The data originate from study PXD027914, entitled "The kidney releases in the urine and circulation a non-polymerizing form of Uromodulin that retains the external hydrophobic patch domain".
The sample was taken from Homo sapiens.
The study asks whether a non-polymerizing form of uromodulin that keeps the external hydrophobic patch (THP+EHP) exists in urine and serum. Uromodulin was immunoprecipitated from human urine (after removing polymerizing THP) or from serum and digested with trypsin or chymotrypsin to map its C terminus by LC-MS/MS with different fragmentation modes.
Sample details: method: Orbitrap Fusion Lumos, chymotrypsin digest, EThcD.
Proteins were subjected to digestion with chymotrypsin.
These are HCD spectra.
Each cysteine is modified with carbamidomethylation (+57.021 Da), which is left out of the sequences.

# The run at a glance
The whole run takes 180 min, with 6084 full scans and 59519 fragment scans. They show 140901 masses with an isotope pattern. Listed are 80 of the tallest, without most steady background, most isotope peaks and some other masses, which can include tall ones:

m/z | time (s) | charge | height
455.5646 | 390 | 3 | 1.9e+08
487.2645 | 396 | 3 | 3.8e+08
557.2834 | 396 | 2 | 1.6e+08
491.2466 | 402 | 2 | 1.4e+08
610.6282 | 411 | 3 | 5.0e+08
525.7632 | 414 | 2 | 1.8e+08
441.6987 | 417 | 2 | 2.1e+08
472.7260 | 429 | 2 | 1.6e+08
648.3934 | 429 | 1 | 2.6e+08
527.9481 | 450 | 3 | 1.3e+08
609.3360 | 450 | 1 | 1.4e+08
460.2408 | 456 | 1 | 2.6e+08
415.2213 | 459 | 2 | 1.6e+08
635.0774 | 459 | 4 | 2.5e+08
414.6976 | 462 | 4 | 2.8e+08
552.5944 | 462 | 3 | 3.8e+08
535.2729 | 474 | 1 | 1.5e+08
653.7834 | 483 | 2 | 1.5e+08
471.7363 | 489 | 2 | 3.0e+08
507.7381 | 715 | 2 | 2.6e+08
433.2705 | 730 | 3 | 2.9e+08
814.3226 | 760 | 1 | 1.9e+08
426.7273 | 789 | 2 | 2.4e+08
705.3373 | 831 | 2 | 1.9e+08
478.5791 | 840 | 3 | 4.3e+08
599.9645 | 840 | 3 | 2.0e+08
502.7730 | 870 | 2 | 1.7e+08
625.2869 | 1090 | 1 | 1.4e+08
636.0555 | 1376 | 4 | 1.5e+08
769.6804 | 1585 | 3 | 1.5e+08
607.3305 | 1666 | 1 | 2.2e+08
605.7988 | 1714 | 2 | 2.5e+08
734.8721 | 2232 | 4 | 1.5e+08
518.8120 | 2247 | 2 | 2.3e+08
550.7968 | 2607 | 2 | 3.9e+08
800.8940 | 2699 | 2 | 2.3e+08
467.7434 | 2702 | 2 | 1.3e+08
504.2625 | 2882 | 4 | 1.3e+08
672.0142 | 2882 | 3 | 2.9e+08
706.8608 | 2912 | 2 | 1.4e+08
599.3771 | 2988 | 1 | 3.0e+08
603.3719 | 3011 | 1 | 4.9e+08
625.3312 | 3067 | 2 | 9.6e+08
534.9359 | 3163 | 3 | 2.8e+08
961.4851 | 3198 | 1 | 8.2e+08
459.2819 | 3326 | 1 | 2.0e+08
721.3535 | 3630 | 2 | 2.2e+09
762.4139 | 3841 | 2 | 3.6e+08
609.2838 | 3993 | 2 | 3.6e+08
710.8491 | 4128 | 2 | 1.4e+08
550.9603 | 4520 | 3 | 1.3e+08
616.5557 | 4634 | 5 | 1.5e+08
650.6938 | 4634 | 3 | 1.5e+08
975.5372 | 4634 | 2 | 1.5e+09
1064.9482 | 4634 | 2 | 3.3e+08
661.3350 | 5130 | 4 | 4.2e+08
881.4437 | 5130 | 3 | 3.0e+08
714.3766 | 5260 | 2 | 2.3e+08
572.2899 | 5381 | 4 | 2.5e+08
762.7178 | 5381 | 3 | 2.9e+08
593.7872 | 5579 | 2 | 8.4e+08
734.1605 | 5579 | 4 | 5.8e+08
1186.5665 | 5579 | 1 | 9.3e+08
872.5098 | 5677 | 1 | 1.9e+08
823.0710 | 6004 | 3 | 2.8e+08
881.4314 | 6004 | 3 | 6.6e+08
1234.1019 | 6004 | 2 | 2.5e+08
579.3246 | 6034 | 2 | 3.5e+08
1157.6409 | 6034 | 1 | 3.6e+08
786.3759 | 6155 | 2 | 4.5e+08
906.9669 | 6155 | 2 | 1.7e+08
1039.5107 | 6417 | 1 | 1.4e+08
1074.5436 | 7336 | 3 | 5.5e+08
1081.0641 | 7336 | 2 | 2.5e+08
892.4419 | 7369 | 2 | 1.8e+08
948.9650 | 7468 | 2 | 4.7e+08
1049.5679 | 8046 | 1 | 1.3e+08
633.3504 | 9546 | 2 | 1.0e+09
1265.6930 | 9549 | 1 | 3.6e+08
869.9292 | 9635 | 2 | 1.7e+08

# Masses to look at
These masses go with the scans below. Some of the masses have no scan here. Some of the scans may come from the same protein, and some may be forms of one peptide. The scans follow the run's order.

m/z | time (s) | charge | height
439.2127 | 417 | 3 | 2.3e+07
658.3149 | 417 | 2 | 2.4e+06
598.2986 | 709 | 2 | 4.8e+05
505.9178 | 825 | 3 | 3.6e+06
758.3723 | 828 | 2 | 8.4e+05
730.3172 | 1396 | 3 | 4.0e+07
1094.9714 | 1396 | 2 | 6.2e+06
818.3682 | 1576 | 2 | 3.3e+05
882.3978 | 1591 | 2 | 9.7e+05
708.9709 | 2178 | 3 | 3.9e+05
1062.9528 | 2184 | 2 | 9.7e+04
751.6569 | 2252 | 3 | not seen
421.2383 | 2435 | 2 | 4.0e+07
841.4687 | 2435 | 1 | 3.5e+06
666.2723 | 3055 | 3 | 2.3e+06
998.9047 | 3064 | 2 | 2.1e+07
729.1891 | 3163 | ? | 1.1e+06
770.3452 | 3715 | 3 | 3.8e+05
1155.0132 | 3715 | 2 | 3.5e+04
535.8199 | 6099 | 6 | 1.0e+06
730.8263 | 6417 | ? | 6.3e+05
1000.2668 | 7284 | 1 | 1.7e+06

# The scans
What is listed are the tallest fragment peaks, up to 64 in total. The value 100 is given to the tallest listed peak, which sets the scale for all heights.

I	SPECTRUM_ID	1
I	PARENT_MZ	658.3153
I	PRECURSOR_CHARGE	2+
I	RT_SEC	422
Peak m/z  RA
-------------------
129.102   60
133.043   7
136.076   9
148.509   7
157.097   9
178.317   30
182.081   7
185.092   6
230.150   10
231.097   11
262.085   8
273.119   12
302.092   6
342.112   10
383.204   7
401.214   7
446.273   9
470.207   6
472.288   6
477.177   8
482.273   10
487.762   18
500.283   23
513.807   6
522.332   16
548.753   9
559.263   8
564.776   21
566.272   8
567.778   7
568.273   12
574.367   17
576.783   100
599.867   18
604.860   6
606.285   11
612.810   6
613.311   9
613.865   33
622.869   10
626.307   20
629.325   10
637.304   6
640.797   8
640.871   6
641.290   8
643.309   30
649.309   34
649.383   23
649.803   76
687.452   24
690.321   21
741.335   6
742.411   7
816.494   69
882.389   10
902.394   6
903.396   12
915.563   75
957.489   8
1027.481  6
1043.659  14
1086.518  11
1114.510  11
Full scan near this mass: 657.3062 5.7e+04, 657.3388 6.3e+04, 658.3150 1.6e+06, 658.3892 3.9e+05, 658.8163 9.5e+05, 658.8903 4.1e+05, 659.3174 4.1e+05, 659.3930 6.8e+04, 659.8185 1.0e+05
Identified fragments: [(182.081, "y1"), (342.112, "y2"), (470.207, "y3"), (626.307, "y4"), (741.335, "y5"), (566.272, "y8 2+"), (185.092, "b2"), (690.321, "b6"), (487.762, "b8 2+"), (567.778, "b9 2+"), (1027.481, "y7-NH3"), (1114.510, "y8-NH3"), (606.285, "y9-NH3 2+"), (957.489, "b8-NH3"), (559.263, "b9-NH3 2+"), (157.097, "a2"), (649.309, "p-H2O 2+"), (649.803, "p-NH3 2+"), (133.043, "imm. C(cam)"), (136.076, "imm. Y")]
Peptide: SPSFRDRKCY (prob. 0.99)
From: CD5 antigen-like (CD5L, O43866)

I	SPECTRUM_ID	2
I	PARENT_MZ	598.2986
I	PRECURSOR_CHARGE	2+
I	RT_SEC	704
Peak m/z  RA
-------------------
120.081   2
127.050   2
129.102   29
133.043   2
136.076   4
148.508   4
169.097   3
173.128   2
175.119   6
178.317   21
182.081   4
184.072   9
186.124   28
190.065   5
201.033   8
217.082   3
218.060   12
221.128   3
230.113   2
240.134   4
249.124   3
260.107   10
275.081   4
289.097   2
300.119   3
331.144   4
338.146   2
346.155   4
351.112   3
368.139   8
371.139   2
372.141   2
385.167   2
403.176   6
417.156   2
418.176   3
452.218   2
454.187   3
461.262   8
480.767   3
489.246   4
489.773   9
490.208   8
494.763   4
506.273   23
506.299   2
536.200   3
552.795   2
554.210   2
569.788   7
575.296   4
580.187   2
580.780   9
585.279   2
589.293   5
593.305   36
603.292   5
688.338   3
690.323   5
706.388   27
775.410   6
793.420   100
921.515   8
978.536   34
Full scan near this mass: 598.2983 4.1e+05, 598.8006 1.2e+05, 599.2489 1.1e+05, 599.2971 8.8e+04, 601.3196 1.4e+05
Identified fragments: [(175.119, "y1"), (506.273, "y4"), (593.305, "y5"), (706.388, "y6"), (793.420, "y7"), (921.515, "y8"), (461.262, "y8 2+"), (978.536, "y9"), (489.773, "y9 2+"), (569.788, "y10 2+"), (218.060, "b2"), (275.081, "b3"), (403.176, "b4"), (490.208, "b5"), (603.292, "b6"), (690.323, "b7"), (489.246, "y4-NH3"), (575.296, "y5-H2O"), (775.410, "y7-H2O"), (480.767, "y9-H2O 2+"), (385.167, "b4-H2O"), (585.279, "b6-H2O"), (190.065, "a2"), (589.293, "p-H2O 2+"), (186.124, "internal-GK"), (346.155, "internal-CGK"), (120.081, "imm. F"), (133.043, "imm. C(cam)")]
Peptide: GCGKSLSPSFR (prob. 0.99)
From: CD5 antigen-like (CD5L, O43866)

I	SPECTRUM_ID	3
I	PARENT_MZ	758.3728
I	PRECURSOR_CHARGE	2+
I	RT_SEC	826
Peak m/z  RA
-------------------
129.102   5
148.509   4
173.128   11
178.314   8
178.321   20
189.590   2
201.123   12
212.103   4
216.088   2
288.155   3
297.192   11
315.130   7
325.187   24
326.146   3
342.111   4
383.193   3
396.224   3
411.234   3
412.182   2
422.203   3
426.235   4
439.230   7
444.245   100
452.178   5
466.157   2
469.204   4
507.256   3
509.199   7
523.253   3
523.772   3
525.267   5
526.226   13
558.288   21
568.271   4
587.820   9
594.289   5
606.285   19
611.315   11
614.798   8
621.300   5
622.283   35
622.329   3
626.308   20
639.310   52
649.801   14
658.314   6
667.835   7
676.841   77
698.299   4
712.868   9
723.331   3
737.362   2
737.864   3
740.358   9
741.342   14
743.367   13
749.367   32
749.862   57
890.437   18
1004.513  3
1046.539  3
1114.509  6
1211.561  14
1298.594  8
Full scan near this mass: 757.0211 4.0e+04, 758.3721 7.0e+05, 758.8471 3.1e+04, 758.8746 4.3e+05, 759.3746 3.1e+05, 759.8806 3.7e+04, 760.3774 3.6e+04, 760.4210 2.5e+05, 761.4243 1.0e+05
Relative to scan 1, the neutral mass is about 200.12 Da heavier. The peaks in common include scan 1's y2, y4 and y5. Shifted by that mass, divided by the ion's charge: that scan's b6 to 890.437 (b8 here), b8 2+ to 587.820 (b10 2+ here), b9 2+ to 667.835 (b11 2+ here).
Identified fragments: [(342.111, "y2"), (626.308, "y4"), (741.342, "y5"), (614.798, "y9 2+"), (658.314, "y10 2+"), (201.123, "b2"), (288.155, "b3"), (890.437, "b8"), (1046.539, "b9"), (523.772, "b9 2+"), (587.820, "b10 2+"), (667.835, "b11 2+"), (1114.509, "y8-NH3"), (1211.561, "y9-NH3"), (606.285, "y9-NH3 2+"), (1298.594, "y10-NH3"), (649.801, "y10-NH3 2+"), (173.128, "a2"), (749.367, "p-H2O 2+"), (749.862, "p-NH3 2+")]
Peptide: SLSPSFRDRKCY (prob. 0.99)
From: CD5 antigen-like (CD5L, O43866)

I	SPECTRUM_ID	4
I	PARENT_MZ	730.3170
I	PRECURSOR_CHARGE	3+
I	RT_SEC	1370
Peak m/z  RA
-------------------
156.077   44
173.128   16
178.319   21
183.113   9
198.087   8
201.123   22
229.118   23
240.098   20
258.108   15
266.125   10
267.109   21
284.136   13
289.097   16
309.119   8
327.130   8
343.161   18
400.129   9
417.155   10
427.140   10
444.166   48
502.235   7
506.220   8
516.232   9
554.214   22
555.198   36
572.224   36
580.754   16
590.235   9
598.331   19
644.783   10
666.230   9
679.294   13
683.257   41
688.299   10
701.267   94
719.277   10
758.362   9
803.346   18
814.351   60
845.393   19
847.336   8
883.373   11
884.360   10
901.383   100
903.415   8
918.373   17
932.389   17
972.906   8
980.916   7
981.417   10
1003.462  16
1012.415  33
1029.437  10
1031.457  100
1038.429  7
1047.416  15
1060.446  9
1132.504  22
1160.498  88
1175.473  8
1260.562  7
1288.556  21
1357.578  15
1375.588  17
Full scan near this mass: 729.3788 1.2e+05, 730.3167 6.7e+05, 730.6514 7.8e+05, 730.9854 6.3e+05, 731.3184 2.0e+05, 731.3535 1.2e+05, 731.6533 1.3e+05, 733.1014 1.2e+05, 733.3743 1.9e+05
Identified fragments: [(156.077, "y1"), (284.136, "y2"), (444.166, "y3"), (572.224, "y4"), (701.267, "y5"), (814.351, "y6"), (901.383, "y7"), (1029.437, "y8"), (980.916, "y16 2+"), (1038.429, "y17 2+"), (229.118, "b2"), (343.161, "b3"), (598.331, "b5"), (758.362, "b6"), (845.393, "b7"), (1031.457, "b9"), (516.232, "b9 2+"), (1160.498, "b10"), (580.754, "b10 2+"), (1288.556, "b11"), (644.783, "b11 2+"), (1375.588, "b12"), (688.299, "b12 2+"), (266.125, "y2-H2O"), (267.109, "y2-NH3"), (427.140, "y3-NH3"), (554.214, "y4-H2O"), (555.198, "y4-NH3"), (683.257, "y5-H2O"), (883.373, "y7-H2O"), (884.360, "y7-NH3"), (1012.415, "y8-NH3"), (506.220, "y8-H2O 2+"), (1357.578, "b12-H2O"), (679.294, "b12-H2O 2+"), (201.123, "a2"), (1003.462, "a9"), (1132.504, "a10"), (1260.562, "a11"), (240.098, "internal-EQ-H2O"), (258.108, "internal-EQ"), (289.097, "internal-QC"), (417.155, "internal-QCQ"), (981.417, "y16 2+ 13C")]
Peptide: LDNVRCSGEEQSLEQCQH (prob. 0.99)
From: CD5 antigen-like (CD5L, O43866)

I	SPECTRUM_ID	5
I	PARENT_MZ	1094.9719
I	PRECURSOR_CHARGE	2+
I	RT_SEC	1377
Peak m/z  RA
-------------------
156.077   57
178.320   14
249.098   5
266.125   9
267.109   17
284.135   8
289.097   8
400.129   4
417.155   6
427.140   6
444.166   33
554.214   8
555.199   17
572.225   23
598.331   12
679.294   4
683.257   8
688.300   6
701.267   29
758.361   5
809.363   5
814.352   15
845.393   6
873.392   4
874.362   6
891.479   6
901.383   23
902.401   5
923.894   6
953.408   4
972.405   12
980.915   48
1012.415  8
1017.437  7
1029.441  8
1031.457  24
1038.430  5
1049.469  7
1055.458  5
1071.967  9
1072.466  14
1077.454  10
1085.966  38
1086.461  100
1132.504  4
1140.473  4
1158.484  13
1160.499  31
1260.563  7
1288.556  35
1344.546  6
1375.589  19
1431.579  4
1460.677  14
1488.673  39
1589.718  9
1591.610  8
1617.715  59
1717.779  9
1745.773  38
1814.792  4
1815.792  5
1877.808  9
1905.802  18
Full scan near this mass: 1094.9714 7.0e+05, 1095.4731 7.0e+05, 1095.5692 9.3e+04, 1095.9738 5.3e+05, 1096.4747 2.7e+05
Same neutral mass as scan 4, at another charge and at about the same time. Shared peaks include that scan's y3, y4, y5, y6, y7, y8, y16 2+ and y17 2+.
Identified fragments: [(156.077, "y1"), (284.135, "y2"), (444.166, "y3"), (572.225, "y4"), (701.267, "y5"), (814.352, "y6"), (901.383, "y7"), (1029.441, "y8"), (1158.484, "y9"), (1344.546, "y11"), (1431.579, "y12"), (1591.610, "y13"), (874.362, "y14 2+"), (923.894, "y15 2+"), (980.915, "y16 2+"), (1038.430, "y17 2+"), (598.331, "b5"), (758.361, "b6"), (845.393, "b7"), (1031.457, "b9"), (1160.499, "b10"), (1288.556, "b11"), (1375.589, "b12"), (688.300, "b12 2+"), (1488.673, "b13"), (1617.715, "b14"), (809.363, "b14 2+"), (1745.773, "b15"), (873.392, "b15 2+"), (1905.802, "b16"), (953.408, "b16 2+"), (1017.437, "b17 2+"), (266.125, "y2-H2O"), (267.109, "y2-NH3"), (427.140, "y3-NH3"), (554.214, "y4-H2O"), (555.199, "y4-NH3"), (683.257, "y5-H2O"), (1012.415, "y8-NH3"), (1140.473, "y9-H2O"), (972.405, "y16-NH3 2+"), (679.294, "b12-H2O 2+"), (1132.504, "a10"), (1260.563, "a11"), (1460.677, "a13"), (1589.718, "a14"), (1717.779, "a15"), (1877.808, "a16"), (1085.966, "p-H2O 2+"), (1086.461, "p-NH3 2+"), (289.097, "internal-QC"), (417.155, "internal-QCQ")]
Peptide: LDNVRCSGEEQSLEQCQH (prob. 0.99)
From: CD5 antigen-like (CD5L, O43866)

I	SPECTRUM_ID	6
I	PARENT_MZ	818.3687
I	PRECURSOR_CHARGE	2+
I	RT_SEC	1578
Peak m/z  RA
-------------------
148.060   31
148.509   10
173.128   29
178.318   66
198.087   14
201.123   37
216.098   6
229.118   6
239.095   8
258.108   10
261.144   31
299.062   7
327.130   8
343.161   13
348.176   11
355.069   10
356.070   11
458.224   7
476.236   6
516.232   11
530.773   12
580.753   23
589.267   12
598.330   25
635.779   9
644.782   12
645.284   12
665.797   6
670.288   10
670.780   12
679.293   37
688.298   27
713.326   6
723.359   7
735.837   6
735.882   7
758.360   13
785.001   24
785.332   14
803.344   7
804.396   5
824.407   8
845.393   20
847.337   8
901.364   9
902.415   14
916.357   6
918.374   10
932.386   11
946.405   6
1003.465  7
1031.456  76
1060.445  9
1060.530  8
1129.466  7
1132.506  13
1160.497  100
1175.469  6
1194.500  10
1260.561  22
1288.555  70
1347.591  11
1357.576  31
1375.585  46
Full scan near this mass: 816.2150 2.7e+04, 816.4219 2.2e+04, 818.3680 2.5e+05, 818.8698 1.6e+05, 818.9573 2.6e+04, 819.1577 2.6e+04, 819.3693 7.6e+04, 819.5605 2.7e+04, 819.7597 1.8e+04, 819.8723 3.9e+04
Against scan 4, the neutral mass is about 553.21 Da lighter. Recurring here: scan 4's b9, b9 2+, b10, b10 2+, b11, b11 2+, b12 and b12 2+. Shifted by that mass: scan 4's y5 to 148.060 (y1 here), y6 to 261.144 (y2 here), y7 to 348.176 (y3 here), y8 to 476.236 (y4 here).
Identified fragments: [(148.060, "y1"), (261.144, "y2"), (348.176, "y3"), (476.236, "y4"), (1194.500, "y10"), (229.118, "b2"), (343.161, "b3"), (598.330, "b5"), (758.360, "b6"), (845.393, "b7"), (902.415, "b8"), (1031.456, "b9"), (516.232, "b9 2+"), (1160.497, "b10"), (580.753, "b10 2+"), (1288.555, "b11"), (644.782, "b11 2+"), (1375.585, "b12"), (688.298, "b12 2+"), (458.224, "y4-H2O"), (635.779, "b11-H2O 2+"), (1357.576, "b12-H2O"), (679.293, "b12-H2O 2+"), (735.837, "b13-H2O 2+"), (201.123, "a2"), (1003.465, "a9"), (1132.506, "a10"), (1260.561, "a11"), (1347.591, "a12"), (198.087, "internal-QS-H2O"), (216.098, "internal-QS"), (258.108, "internal-EQ"), (645.284, "b11 2+ 13C")]
Peptide: LDNVRCSGEEQSLE (prob. 0.99)
From: CD5 antigen-like (CD5L, O43866)

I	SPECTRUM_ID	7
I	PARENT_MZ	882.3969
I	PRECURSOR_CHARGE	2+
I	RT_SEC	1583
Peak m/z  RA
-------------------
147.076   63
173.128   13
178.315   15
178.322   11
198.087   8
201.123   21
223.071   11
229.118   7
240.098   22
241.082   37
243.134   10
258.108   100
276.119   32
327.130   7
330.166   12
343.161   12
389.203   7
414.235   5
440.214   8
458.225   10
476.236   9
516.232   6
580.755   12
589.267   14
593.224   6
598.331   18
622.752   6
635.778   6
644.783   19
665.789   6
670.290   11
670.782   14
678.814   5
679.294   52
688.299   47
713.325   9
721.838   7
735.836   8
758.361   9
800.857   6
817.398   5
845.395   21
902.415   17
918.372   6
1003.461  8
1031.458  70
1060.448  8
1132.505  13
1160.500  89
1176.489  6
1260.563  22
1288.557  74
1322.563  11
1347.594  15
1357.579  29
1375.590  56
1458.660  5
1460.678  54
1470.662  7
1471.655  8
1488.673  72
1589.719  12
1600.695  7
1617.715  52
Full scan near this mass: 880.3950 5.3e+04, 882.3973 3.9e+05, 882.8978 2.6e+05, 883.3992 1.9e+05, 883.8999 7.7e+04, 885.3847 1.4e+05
Compared with scan 6, the neutral mass is about 128.06 Da heavier. The peaks in common include that scan's b9, b9 2+, b10, b10 2+, b11, b11 2+, b12 and b12 2+. Moved by the same mass: that scan's y1 to 276.119 (y2 here), y2 to 389.203 (y3 here), y3 to 476.236 (y4 here), y10 to 1322.563 (y11 here).
Identified fragments: [(147.076, "y1"), (276.119, "y2"), (389.203, "y3"), (476.236, "y4"), (1322.563, "y11"), (229.118, "b2"), (343.161, "b3"), (598.331, "b5"), (758.361, "b6"), (845.395, "b7"), (902.415, "b8"), (1031.458, "b9"), (516.232, "b9 2+"), (1160.500, "b10"), (580.755, "b10 2+"), (1288.557, "b11"), (644.783, "b11 2+"), (1375.590, "b12"), (688.299, "b12 2+"), (1488.673, "b13"), (1617.715, "b14"), (258.108, "y2-H2O"), (458.225, "y4-H2O"), (635.778, "b11-H2O 2+"), (1357.579, "b12-H2O"), (679.294, "b12-H2O 2+"), (1470.662, "b13-H2O"), (1471.655, "b13-NH3"), (735.836, "b13-H2O 2+"), (1600.695, "b14-NH3"), (201.123, "a2"), (817.398, "a7"), (1003.461, "a9"), (1132.505, "a10"), (1260.563, "a11"), (1347.594, "a12"), (1460.678, "a13"), (1589.719, "a14"), (243.134, "internal-LE"), (330.166, "internal-SLE")]
Peptide: LDNVRCSGEEQSLEQ (prob. 0.99)
From: CD5 antigen-like (CD5L, O43866)

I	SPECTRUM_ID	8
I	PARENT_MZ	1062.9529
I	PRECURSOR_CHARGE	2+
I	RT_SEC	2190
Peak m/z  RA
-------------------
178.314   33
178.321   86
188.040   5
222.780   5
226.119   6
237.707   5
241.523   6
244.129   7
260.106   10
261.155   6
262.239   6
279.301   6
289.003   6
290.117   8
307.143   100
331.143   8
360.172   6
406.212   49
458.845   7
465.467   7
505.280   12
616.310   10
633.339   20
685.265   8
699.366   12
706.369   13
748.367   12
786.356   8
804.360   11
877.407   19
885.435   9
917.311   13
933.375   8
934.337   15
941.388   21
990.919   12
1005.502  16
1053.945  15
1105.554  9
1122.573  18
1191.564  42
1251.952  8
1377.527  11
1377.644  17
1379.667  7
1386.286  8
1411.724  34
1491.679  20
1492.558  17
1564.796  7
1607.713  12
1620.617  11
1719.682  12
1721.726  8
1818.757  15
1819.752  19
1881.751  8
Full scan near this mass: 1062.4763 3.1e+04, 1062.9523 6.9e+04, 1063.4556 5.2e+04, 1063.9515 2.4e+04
Identified fragments: [(307.143, "y2"), (406.212, "y3"), (505.280, "y4"), (633.339, "y5"), (748.367, "y6"), (877.407, "y7"), (1005.502, "y8"), (1191.564, "y10"), (1377.644, "y11"), (1491.679, "y12"), (1721.726, "y14"), (1881.751, "y15"), (941.388, "y15 2+"), (990.919, "y16 2+"), (244.129, "b3"), (934.337, "b8"), (1377.527, "b12"), (1492.558, "b13"), (1620.617, "b14"), (1719.682, "b15"), (1818.757, "b16"), (290.117, "y2-NH3"), (616.310, "y5-NH3"), (226.119, "b3-H2O"), (917.311, "b8-NH3"), (1053.945, "p-H2O 2+"), (260.106, "internal-VC"), (1819.752, "b16 13C")]
Peptide: GSVCDDNWGEKEDQVVCK (prob. 0.99)
From: CD5 antigen-like (CD5L, O43866)

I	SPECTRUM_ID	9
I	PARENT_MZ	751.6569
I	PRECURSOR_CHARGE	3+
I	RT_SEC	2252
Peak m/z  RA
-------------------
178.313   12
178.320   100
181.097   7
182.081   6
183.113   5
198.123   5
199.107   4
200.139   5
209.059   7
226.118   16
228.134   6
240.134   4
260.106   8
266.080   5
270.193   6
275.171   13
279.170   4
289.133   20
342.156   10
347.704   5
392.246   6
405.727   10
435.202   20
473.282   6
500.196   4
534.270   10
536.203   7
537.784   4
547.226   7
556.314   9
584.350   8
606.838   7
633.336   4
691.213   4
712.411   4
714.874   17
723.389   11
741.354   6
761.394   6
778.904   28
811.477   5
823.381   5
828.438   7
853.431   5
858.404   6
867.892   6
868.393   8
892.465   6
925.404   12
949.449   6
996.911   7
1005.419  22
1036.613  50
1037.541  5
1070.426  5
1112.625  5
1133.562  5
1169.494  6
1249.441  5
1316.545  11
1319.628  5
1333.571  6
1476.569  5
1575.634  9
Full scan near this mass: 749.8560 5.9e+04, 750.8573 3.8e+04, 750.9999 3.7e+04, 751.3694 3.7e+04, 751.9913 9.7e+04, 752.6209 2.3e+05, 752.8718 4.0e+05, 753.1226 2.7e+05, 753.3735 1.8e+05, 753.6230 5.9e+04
Relative to scan 8, this peptide measures about 128.06 Da heavier. Moved by the same mass: that scan's y2 to 435.202 (y3 here), y3 to 534.270 (y4 here), y4 to 633.336 (y5 here), y5 to 761.394 (y6 here), y8 to 1133.562 (y9 here).
Identified fragments: [(275.171, "y2"), (435.202, "y3"), (534.270, "y4"), (633.336, "y5"), (761.394, "y6"), (1133.562, "y9"), (1319.628, "y11"), (867.892, "y14 2+"), (925.404, "y15 2+"), (1005.419, "y16 2+"), (996.911, "y16-NH3 2+"), (226.118, "b3-H2O"), (868.393, "y14 2+ 13C")]
Peptide: GSVCDDNWGEKEDQVVCKQ (prob. 0.99)
From: CD5 antigen-like (CD5L, O43866)

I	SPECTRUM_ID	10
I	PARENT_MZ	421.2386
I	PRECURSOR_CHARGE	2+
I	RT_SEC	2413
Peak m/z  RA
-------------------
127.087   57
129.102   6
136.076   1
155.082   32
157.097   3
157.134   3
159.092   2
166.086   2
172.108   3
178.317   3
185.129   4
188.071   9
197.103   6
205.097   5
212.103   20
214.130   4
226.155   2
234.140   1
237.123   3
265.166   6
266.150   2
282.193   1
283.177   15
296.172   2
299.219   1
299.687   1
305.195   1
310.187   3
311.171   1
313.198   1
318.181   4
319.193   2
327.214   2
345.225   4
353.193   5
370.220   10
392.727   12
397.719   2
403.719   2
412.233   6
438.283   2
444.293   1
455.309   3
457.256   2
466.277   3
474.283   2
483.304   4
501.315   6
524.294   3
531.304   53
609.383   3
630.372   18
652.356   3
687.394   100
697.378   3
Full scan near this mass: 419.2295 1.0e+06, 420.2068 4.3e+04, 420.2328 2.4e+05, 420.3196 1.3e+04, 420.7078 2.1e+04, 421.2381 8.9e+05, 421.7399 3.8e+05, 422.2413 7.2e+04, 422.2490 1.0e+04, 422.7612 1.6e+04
Identified fragments: [(205.097, "y1"), (318.181, "y2"), (474.283, "y3"), (531.304, "y4"), (630.372, "y5"), (687.394, "y6"), (392.727, "y7 2+"), (155.082, "b2"), (212.103, "b3"), (311.171, "b4"), (524.294, "b6"), (319.193, "b7 2+"), (457.256, "y3-NH3"), (310.187, "b7-H2O 2+"), (127.087, "a2"), (283.177, "a4"), (412.233, "p-H2O 2+"), (129.102, "internal-GV-CO"), (157.097, "internal-GV"), (214.130, "internal-GR"), (313.198, "internal-VGR"), (327.214, "internal-GRI"), (370.220, "internal-GVGR"), (159.092, "imm. W")]
Peptide: GPGVGRIW (prob. 0.99)
From: CD5 antigen-like (CD5L, O43866)

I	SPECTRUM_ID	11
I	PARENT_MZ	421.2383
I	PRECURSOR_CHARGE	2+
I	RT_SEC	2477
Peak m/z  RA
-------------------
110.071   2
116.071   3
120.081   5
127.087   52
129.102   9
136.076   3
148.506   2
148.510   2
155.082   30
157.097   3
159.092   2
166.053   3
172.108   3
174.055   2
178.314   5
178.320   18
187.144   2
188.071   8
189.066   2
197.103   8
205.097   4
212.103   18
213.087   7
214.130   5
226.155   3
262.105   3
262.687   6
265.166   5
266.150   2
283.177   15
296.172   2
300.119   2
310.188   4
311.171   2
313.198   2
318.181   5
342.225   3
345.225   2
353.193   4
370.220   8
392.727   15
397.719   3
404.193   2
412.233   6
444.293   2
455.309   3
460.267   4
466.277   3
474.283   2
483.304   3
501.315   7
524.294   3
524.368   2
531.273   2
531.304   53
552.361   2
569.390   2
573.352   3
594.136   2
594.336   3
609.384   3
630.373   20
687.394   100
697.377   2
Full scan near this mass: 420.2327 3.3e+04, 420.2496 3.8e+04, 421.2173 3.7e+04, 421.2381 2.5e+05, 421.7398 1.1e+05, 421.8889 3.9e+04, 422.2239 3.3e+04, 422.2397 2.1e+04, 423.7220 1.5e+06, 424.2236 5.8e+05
Same precursor as scan 10. Recurring here: scan 10's b6, y1, y2, y3, y4, y5, y6 and y7 2+.
Identified fragments: [(205.097, "y1"), (318.181, "y2"), (474.283, "y3"), (531.304, "y4"), (630.373, "y5"), (687.394, "y6"), (392.727, "y7 2+"), (155.082, "b2"), (212.103, "b3"), (311.171, "b4"), (524.294, "b6"), (310.188, "b7-H2O 2+"), (127.087, "a2"), (283.177, "a4"), (412.233, "p-H2O 2+"), (129.102, "internal-GV-CO"), (157.097, "internal-GV"), (214.130, "internal-GR"), (313.198, "internal-VGR"), (370.220, "internal-GVGR"), (159.092, "imm. W")]
Peptide: GPGVGRIW (prob. 0.99)
From: CD5 antigen-like (CD5L, O43866)

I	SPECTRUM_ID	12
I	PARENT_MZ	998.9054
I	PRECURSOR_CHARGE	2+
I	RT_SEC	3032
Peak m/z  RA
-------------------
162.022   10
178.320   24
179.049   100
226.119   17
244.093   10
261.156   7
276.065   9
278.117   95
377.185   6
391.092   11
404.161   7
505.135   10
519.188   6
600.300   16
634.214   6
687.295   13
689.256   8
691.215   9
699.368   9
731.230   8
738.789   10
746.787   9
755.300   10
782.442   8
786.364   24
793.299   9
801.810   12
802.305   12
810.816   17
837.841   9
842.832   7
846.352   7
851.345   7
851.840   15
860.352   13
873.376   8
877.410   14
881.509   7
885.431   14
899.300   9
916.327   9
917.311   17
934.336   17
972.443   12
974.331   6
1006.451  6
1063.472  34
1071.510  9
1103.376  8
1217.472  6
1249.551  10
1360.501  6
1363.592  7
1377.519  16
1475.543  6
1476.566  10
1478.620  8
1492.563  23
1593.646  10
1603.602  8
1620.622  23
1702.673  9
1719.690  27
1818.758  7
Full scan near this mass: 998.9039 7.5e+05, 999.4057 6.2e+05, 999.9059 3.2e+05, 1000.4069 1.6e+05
Against scan 8, this peptide measures about 128.09 Da lighter. Recurring here: scan 8's b8, b13, b14, b15 and b16. Moved by the same mass: that scan's y2 to 179.049 (y1 here), y3 to 278.117 (y2 here), y4 to 377.185 (y3 here), y8 to 877.410 (y7 here), y10 to 1063.472 (y9 here).
Identified fragments: [(179.049, "y1"), (278.117, "y2"), (377.185, "y3"), (877.410, "y7"), (1006.451, "y8"), (1063.472, "y9"), (1249.551, "y10"), (1363.592, "y11"), (1478.620, "y12"), (1593.646, "y13"), (404.161, "b4"), (519.188, "b5"), (634.214, "b6"), (934.336, "b8"), (1492.563, "b13"), (746.787, "b13 2+"), (1620.622, "b14"), (810.816, "b14 2+"), (1719.690, "b15"), (860.352, "b15 2+"), (1818.758, "b16"), (226.119, "b3-H2O"), (731.230, "b7-NH3"), (916.327, "b8-H2O"), (917.311, "b8-NH3"), (974.331, "b9-NH3"), (1103.376, "b10-NH3"), (1360.501, "b12-NH3"), (1475.543, "b13-NH3"), (1603.602, "b14-NH3"), (801.810, "b14-H2O 2+"), (802.305, "b14-NH3 2+"), (1702.673, "b15-NH3"), (851.345, "b15-H2O 2+"), (851.840, "b15-NH3 2+"), (244.093, "internal-DQ"), (276.065, "internal-CD"), (391.092, "internal-CDD"), (505.135, "internal-CDDN")]
Peptide: GSVCDDNWGEKEDQVVC (prob. 0.99)
From: CD5 antigen-like (CD5L, O43866)

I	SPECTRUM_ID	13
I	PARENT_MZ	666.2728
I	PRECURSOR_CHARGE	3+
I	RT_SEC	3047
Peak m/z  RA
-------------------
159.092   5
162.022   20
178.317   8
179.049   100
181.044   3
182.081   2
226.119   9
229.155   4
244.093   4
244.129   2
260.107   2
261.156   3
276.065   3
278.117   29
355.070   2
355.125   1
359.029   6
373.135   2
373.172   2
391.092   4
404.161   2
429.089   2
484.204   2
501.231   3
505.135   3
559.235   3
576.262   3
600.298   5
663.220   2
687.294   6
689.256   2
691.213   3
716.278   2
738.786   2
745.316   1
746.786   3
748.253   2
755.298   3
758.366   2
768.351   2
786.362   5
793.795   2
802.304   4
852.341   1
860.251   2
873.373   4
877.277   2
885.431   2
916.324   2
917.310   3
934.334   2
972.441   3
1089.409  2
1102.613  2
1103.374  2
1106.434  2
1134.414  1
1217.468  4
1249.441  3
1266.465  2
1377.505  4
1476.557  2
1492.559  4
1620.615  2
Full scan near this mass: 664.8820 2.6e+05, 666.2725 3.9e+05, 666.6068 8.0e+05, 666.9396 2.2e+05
Same neutral mass as scan 12, in a different charge state and at about the same time. Recurring here: that scan's b4, b8, b13, b13 2+, b14, y1 and y2.
Identified fragments: [(179.049, "y1"), (278.117, "y2"), (244.129, "b3"), (404.161, "b4"), (748.253, "b7"), (934.334, "b8"), (1492.559, "b13"), (746.786, "b13 2+"), (1620.615, "b14"), (260.107, "y2-H2O"), (226.119, "b3-H2O"), (916.324, "b8-H2O"), (917.310, "b8-NH3"), (1103.374, "b10-NH3"), (802.304, "b14-NH3 2+"), (244.093, "internal-DQ"), (276.065, "internal-CD"), (355.125, "internal-EDQ-H2O"), (373.135, "internal-EDQ"), (373.172, "internal-KED"), (391.092, "internal-CDD"), (501.231, "internal-KEDQ"), (505.135, "internal-CDDN"), (159.092, "imm. W")]
Peptide: GSVCDDNWGEKEDQVVC (prob. 0.99)
From: CD5 antigen-like (CD5L, O43866)

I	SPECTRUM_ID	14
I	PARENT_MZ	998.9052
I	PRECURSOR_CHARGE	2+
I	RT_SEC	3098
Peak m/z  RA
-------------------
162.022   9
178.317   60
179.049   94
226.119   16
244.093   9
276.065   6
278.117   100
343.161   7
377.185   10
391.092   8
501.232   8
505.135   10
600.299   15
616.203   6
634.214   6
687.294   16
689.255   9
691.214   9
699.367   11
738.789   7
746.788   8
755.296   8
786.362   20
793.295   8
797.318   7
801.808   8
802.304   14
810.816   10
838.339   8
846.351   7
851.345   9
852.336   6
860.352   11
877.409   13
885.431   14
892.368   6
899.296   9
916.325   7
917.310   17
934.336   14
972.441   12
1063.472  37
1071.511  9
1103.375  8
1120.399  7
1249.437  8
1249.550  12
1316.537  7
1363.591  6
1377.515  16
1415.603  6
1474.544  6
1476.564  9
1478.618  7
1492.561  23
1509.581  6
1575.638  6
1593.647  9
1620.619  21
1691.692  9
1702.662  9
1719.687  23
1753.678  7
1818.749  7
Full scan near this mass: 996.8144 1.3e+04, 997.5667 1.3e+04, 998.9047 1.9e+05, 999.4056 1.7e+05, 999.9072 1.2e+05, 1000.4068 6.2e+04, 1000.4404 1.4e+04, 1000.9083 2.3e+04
Same precursor as scan 12. The peaks in common include scan 12's y2, y3, y7, y9, y10, y11, y12 and y13.
Identified fragments: [(179.049, "y1"), (278.117, "y2"), (377.185, "y3"), (877.409, "y7"), (1063.472, "y9"), (1249.550, "y10"), (1363.591, "y11"), (1478.618, "y12"), (1593.647, "y13"), (1753.678, "y14"), (634.214, "b6"), (934.336, "b8"), (1120.399, "b10"), (1492.561, "b13"), (746.788, "b13 2+"), (1620.619, "b14"), (810.816, "b14 2+"), (1719.687, "b15"), (860.352, "b15 2+"), (1818.749, "b16"), (1575.638, "y13-H2O"), (226.119, "b3-H2O"), (616.203, "b6-H2O"), (916.325, "b8-H2O"), (917.310, "b8-NH3"), (1103.375, "b10-NH3"), (1474.544, "b13-H2O"), (801.808, "b14-H2O 2+"), (802.304, "b14-NH3 2+"), (1702.662, "b15-NH3"), (851.345, "b15-H2O 2+"), (1691.692, "a15"), (244.093, "internal-DQ"), (276.065, "internal-CD"), (343.161, "internal-DQV"), (391.092, "internal-CDD"), (501.232, "internal-KEDQ"), (505.135, "internal-CDDN")]
Peptide: GSVCDDNWGEKEDQVVC (prob. 0.99)
From: CD5 antigen-like (CD5L, O43866)

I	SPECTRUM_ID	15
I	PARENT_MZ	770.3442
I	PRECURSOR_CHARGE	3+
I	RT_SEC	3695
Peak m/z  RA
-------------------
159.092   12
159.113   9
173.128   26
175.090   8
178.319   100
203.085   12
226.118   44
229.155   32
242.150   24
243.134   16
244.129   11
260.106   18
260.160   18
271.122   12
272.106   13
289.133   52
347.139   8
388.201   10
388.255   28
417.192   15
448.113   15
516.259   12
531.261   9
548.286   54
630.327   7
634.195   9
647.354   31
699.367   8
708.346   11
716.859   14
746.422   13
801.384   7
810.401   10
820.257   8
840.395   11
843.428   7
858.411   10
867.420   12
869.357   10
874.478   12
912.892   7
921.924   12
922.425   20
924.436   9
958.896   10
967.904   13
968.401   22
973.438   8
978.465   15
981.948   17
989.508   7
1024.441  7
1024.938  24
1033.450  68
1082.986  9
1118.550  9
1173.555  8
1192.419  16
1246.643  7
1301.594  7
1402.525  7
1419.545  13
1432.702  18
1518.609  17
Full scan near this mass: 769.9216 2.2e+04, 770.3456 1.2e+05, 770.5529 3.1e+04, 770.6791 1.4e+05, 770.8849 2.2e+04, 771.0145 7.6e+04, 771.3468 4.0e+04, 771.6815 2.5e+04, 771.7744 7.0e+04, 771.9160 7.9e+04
Identified fragments: [(260.160, "y2"), (388.255, "y3"), (548.286, "y4"), (647.354, "y5"), (746.422, "y6"), (874.478, "y7"), (989.508, "y8"), (1118.550, "y9"), (1246.643, "y10"), (1432.702, "y12"), (716.859, "y12 2+"), (924.436, "y15 2+"), (981.948, "y16 2+"), (347.139, "b3"), (242.150, "y2-H2O"), (243.134, "y2-NH3"), (531.261, "y4-NH3"), (630.327, "y5-NH3"), (708.346, "y12-NH3 2+"), (801.384, "y13-NH3 2+"), (858.411, "y14-NH3 2+"), (973.438, "y16-NH3 2+"), (159.113, "a2"), (388.201, "internal-VCK"), (417.192, "internal-CKQ"), (516.259, "internal-VCKQ"), (159.092, "imm. W")]
Peptide: SVCDDNWGEKEDQVVCKQL (prob. 0.99)
From: CD5 antigen-like (CD5L, O43866)

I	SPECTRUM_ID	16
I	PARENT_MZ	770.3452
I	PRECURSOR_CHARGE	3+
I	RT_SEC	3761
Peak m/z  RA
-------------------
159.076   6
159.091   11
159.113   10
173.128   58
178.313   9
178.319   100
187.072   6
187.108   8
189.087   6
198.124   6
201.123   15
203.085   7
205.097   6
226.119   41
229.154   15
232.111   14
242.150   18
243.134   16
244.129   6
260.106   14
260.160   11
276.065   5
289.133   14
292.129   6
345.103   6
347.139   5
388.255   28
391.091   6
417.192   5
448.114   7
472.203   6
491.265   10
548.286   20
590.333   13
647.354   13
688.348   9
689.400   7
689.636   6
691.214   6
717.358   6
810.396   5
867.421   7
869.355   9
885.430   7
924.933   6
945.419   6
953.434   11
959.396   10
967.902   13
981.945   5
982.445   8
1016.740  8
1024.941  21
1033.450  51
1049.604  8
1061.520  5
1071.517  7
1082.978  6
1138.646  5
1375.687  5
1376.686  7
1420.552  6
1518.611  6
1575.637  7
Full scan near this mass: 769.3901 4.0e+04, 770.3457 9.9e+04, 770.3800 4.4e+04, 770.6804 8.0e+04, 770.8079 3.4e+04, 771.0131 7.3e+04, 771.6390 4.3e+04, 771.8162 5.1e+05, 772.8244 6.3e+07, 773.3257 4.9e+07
Same precursor as scan 15. The peaks in common include that scan's b3, y2, y3, y4, y5 and y16 2+.
Identified fragments: [(260.160, "y2"), (388.255, "y3"), (548.286, "y4"), (647.354, "y5"), (1375.687, "y11"), (688.348, "y11 2+"), (981.945, "y16 2+"), (187.108, "b2"), (347.139, "b3"), (242.150, "y2-H2O"), (243.134, "y2-NH3"), (159.113, "a2"), (159.091, "imm. W"), (982.445, "y16 2+ 13C"), (1376.686, "y11 13C")]
Peptide: SVCDDNWGEKEDQVVCKQL (prob. 0.90)
From: CD5 antigen-like (CD5L, O43866)

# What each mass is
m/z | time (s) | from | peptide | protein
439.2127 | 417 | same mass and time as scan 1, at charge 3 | SPSFRDRKCY | CD5L
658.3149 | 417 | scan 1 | SPSFRDRKCY | CD5L
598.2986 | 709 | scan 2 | GCGKSLSPSFR | CD5L
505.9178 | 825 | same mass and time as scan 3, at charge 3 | SLSPSFRDRKCY | CD5L
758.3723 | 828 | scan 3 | SLSPSFRDRKCY | CD5L
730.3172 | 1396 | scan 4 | LDNVRCSGEEQSLEQCQH | CD5L
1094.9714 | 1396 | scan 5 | LDNVRCSGEEQSLEQCQH | CD5L
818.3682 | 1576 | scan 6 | LDNVRCSGEEQSLE | CD5L
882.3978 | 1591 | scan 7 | LDNVRCSGEEQSLEQ | CD5L
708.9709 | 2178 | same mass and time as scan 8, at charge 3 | GSVCDDNWGEKEDQVVCK | CD5L
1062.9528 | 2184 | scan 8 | GSVCDDNWGEKEDQVVCK | CD5L
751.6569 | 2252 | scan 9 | GSVCDDNWGEKEDQVVCKQ | CD5L
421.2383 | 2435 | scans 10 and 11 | GPGVGRIW | CD5L
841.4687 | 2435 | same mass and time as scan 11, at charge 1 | GPGVGRIW | CD5L
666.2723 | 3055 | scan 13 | GSVCDDNWGEKEDQVVC | CD5L
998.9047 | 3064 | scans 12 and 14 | GSVCDDNWGEKEDQVVC | CD5L
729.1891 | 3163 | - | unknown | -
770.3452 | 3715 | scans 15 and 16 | SVCDDNWGEKEDQVVCKQL | CD5L
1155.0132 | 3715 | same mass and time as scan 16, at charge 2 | SVCDDNWGEKEDQVVCKQL | CD5L
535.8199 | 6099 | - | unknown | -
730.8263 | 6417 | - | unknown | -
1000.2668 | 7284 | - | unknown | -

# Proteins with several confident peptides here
- Scans 1, 2, 3, 4, 5, 6, 7, 8, 9, 10, 11, 12, 13, 14, 15 and 16: 11 peptides of CD5 antigen-like (CD5L, O43866). These scans cover residues 266-327 of its 347 residues.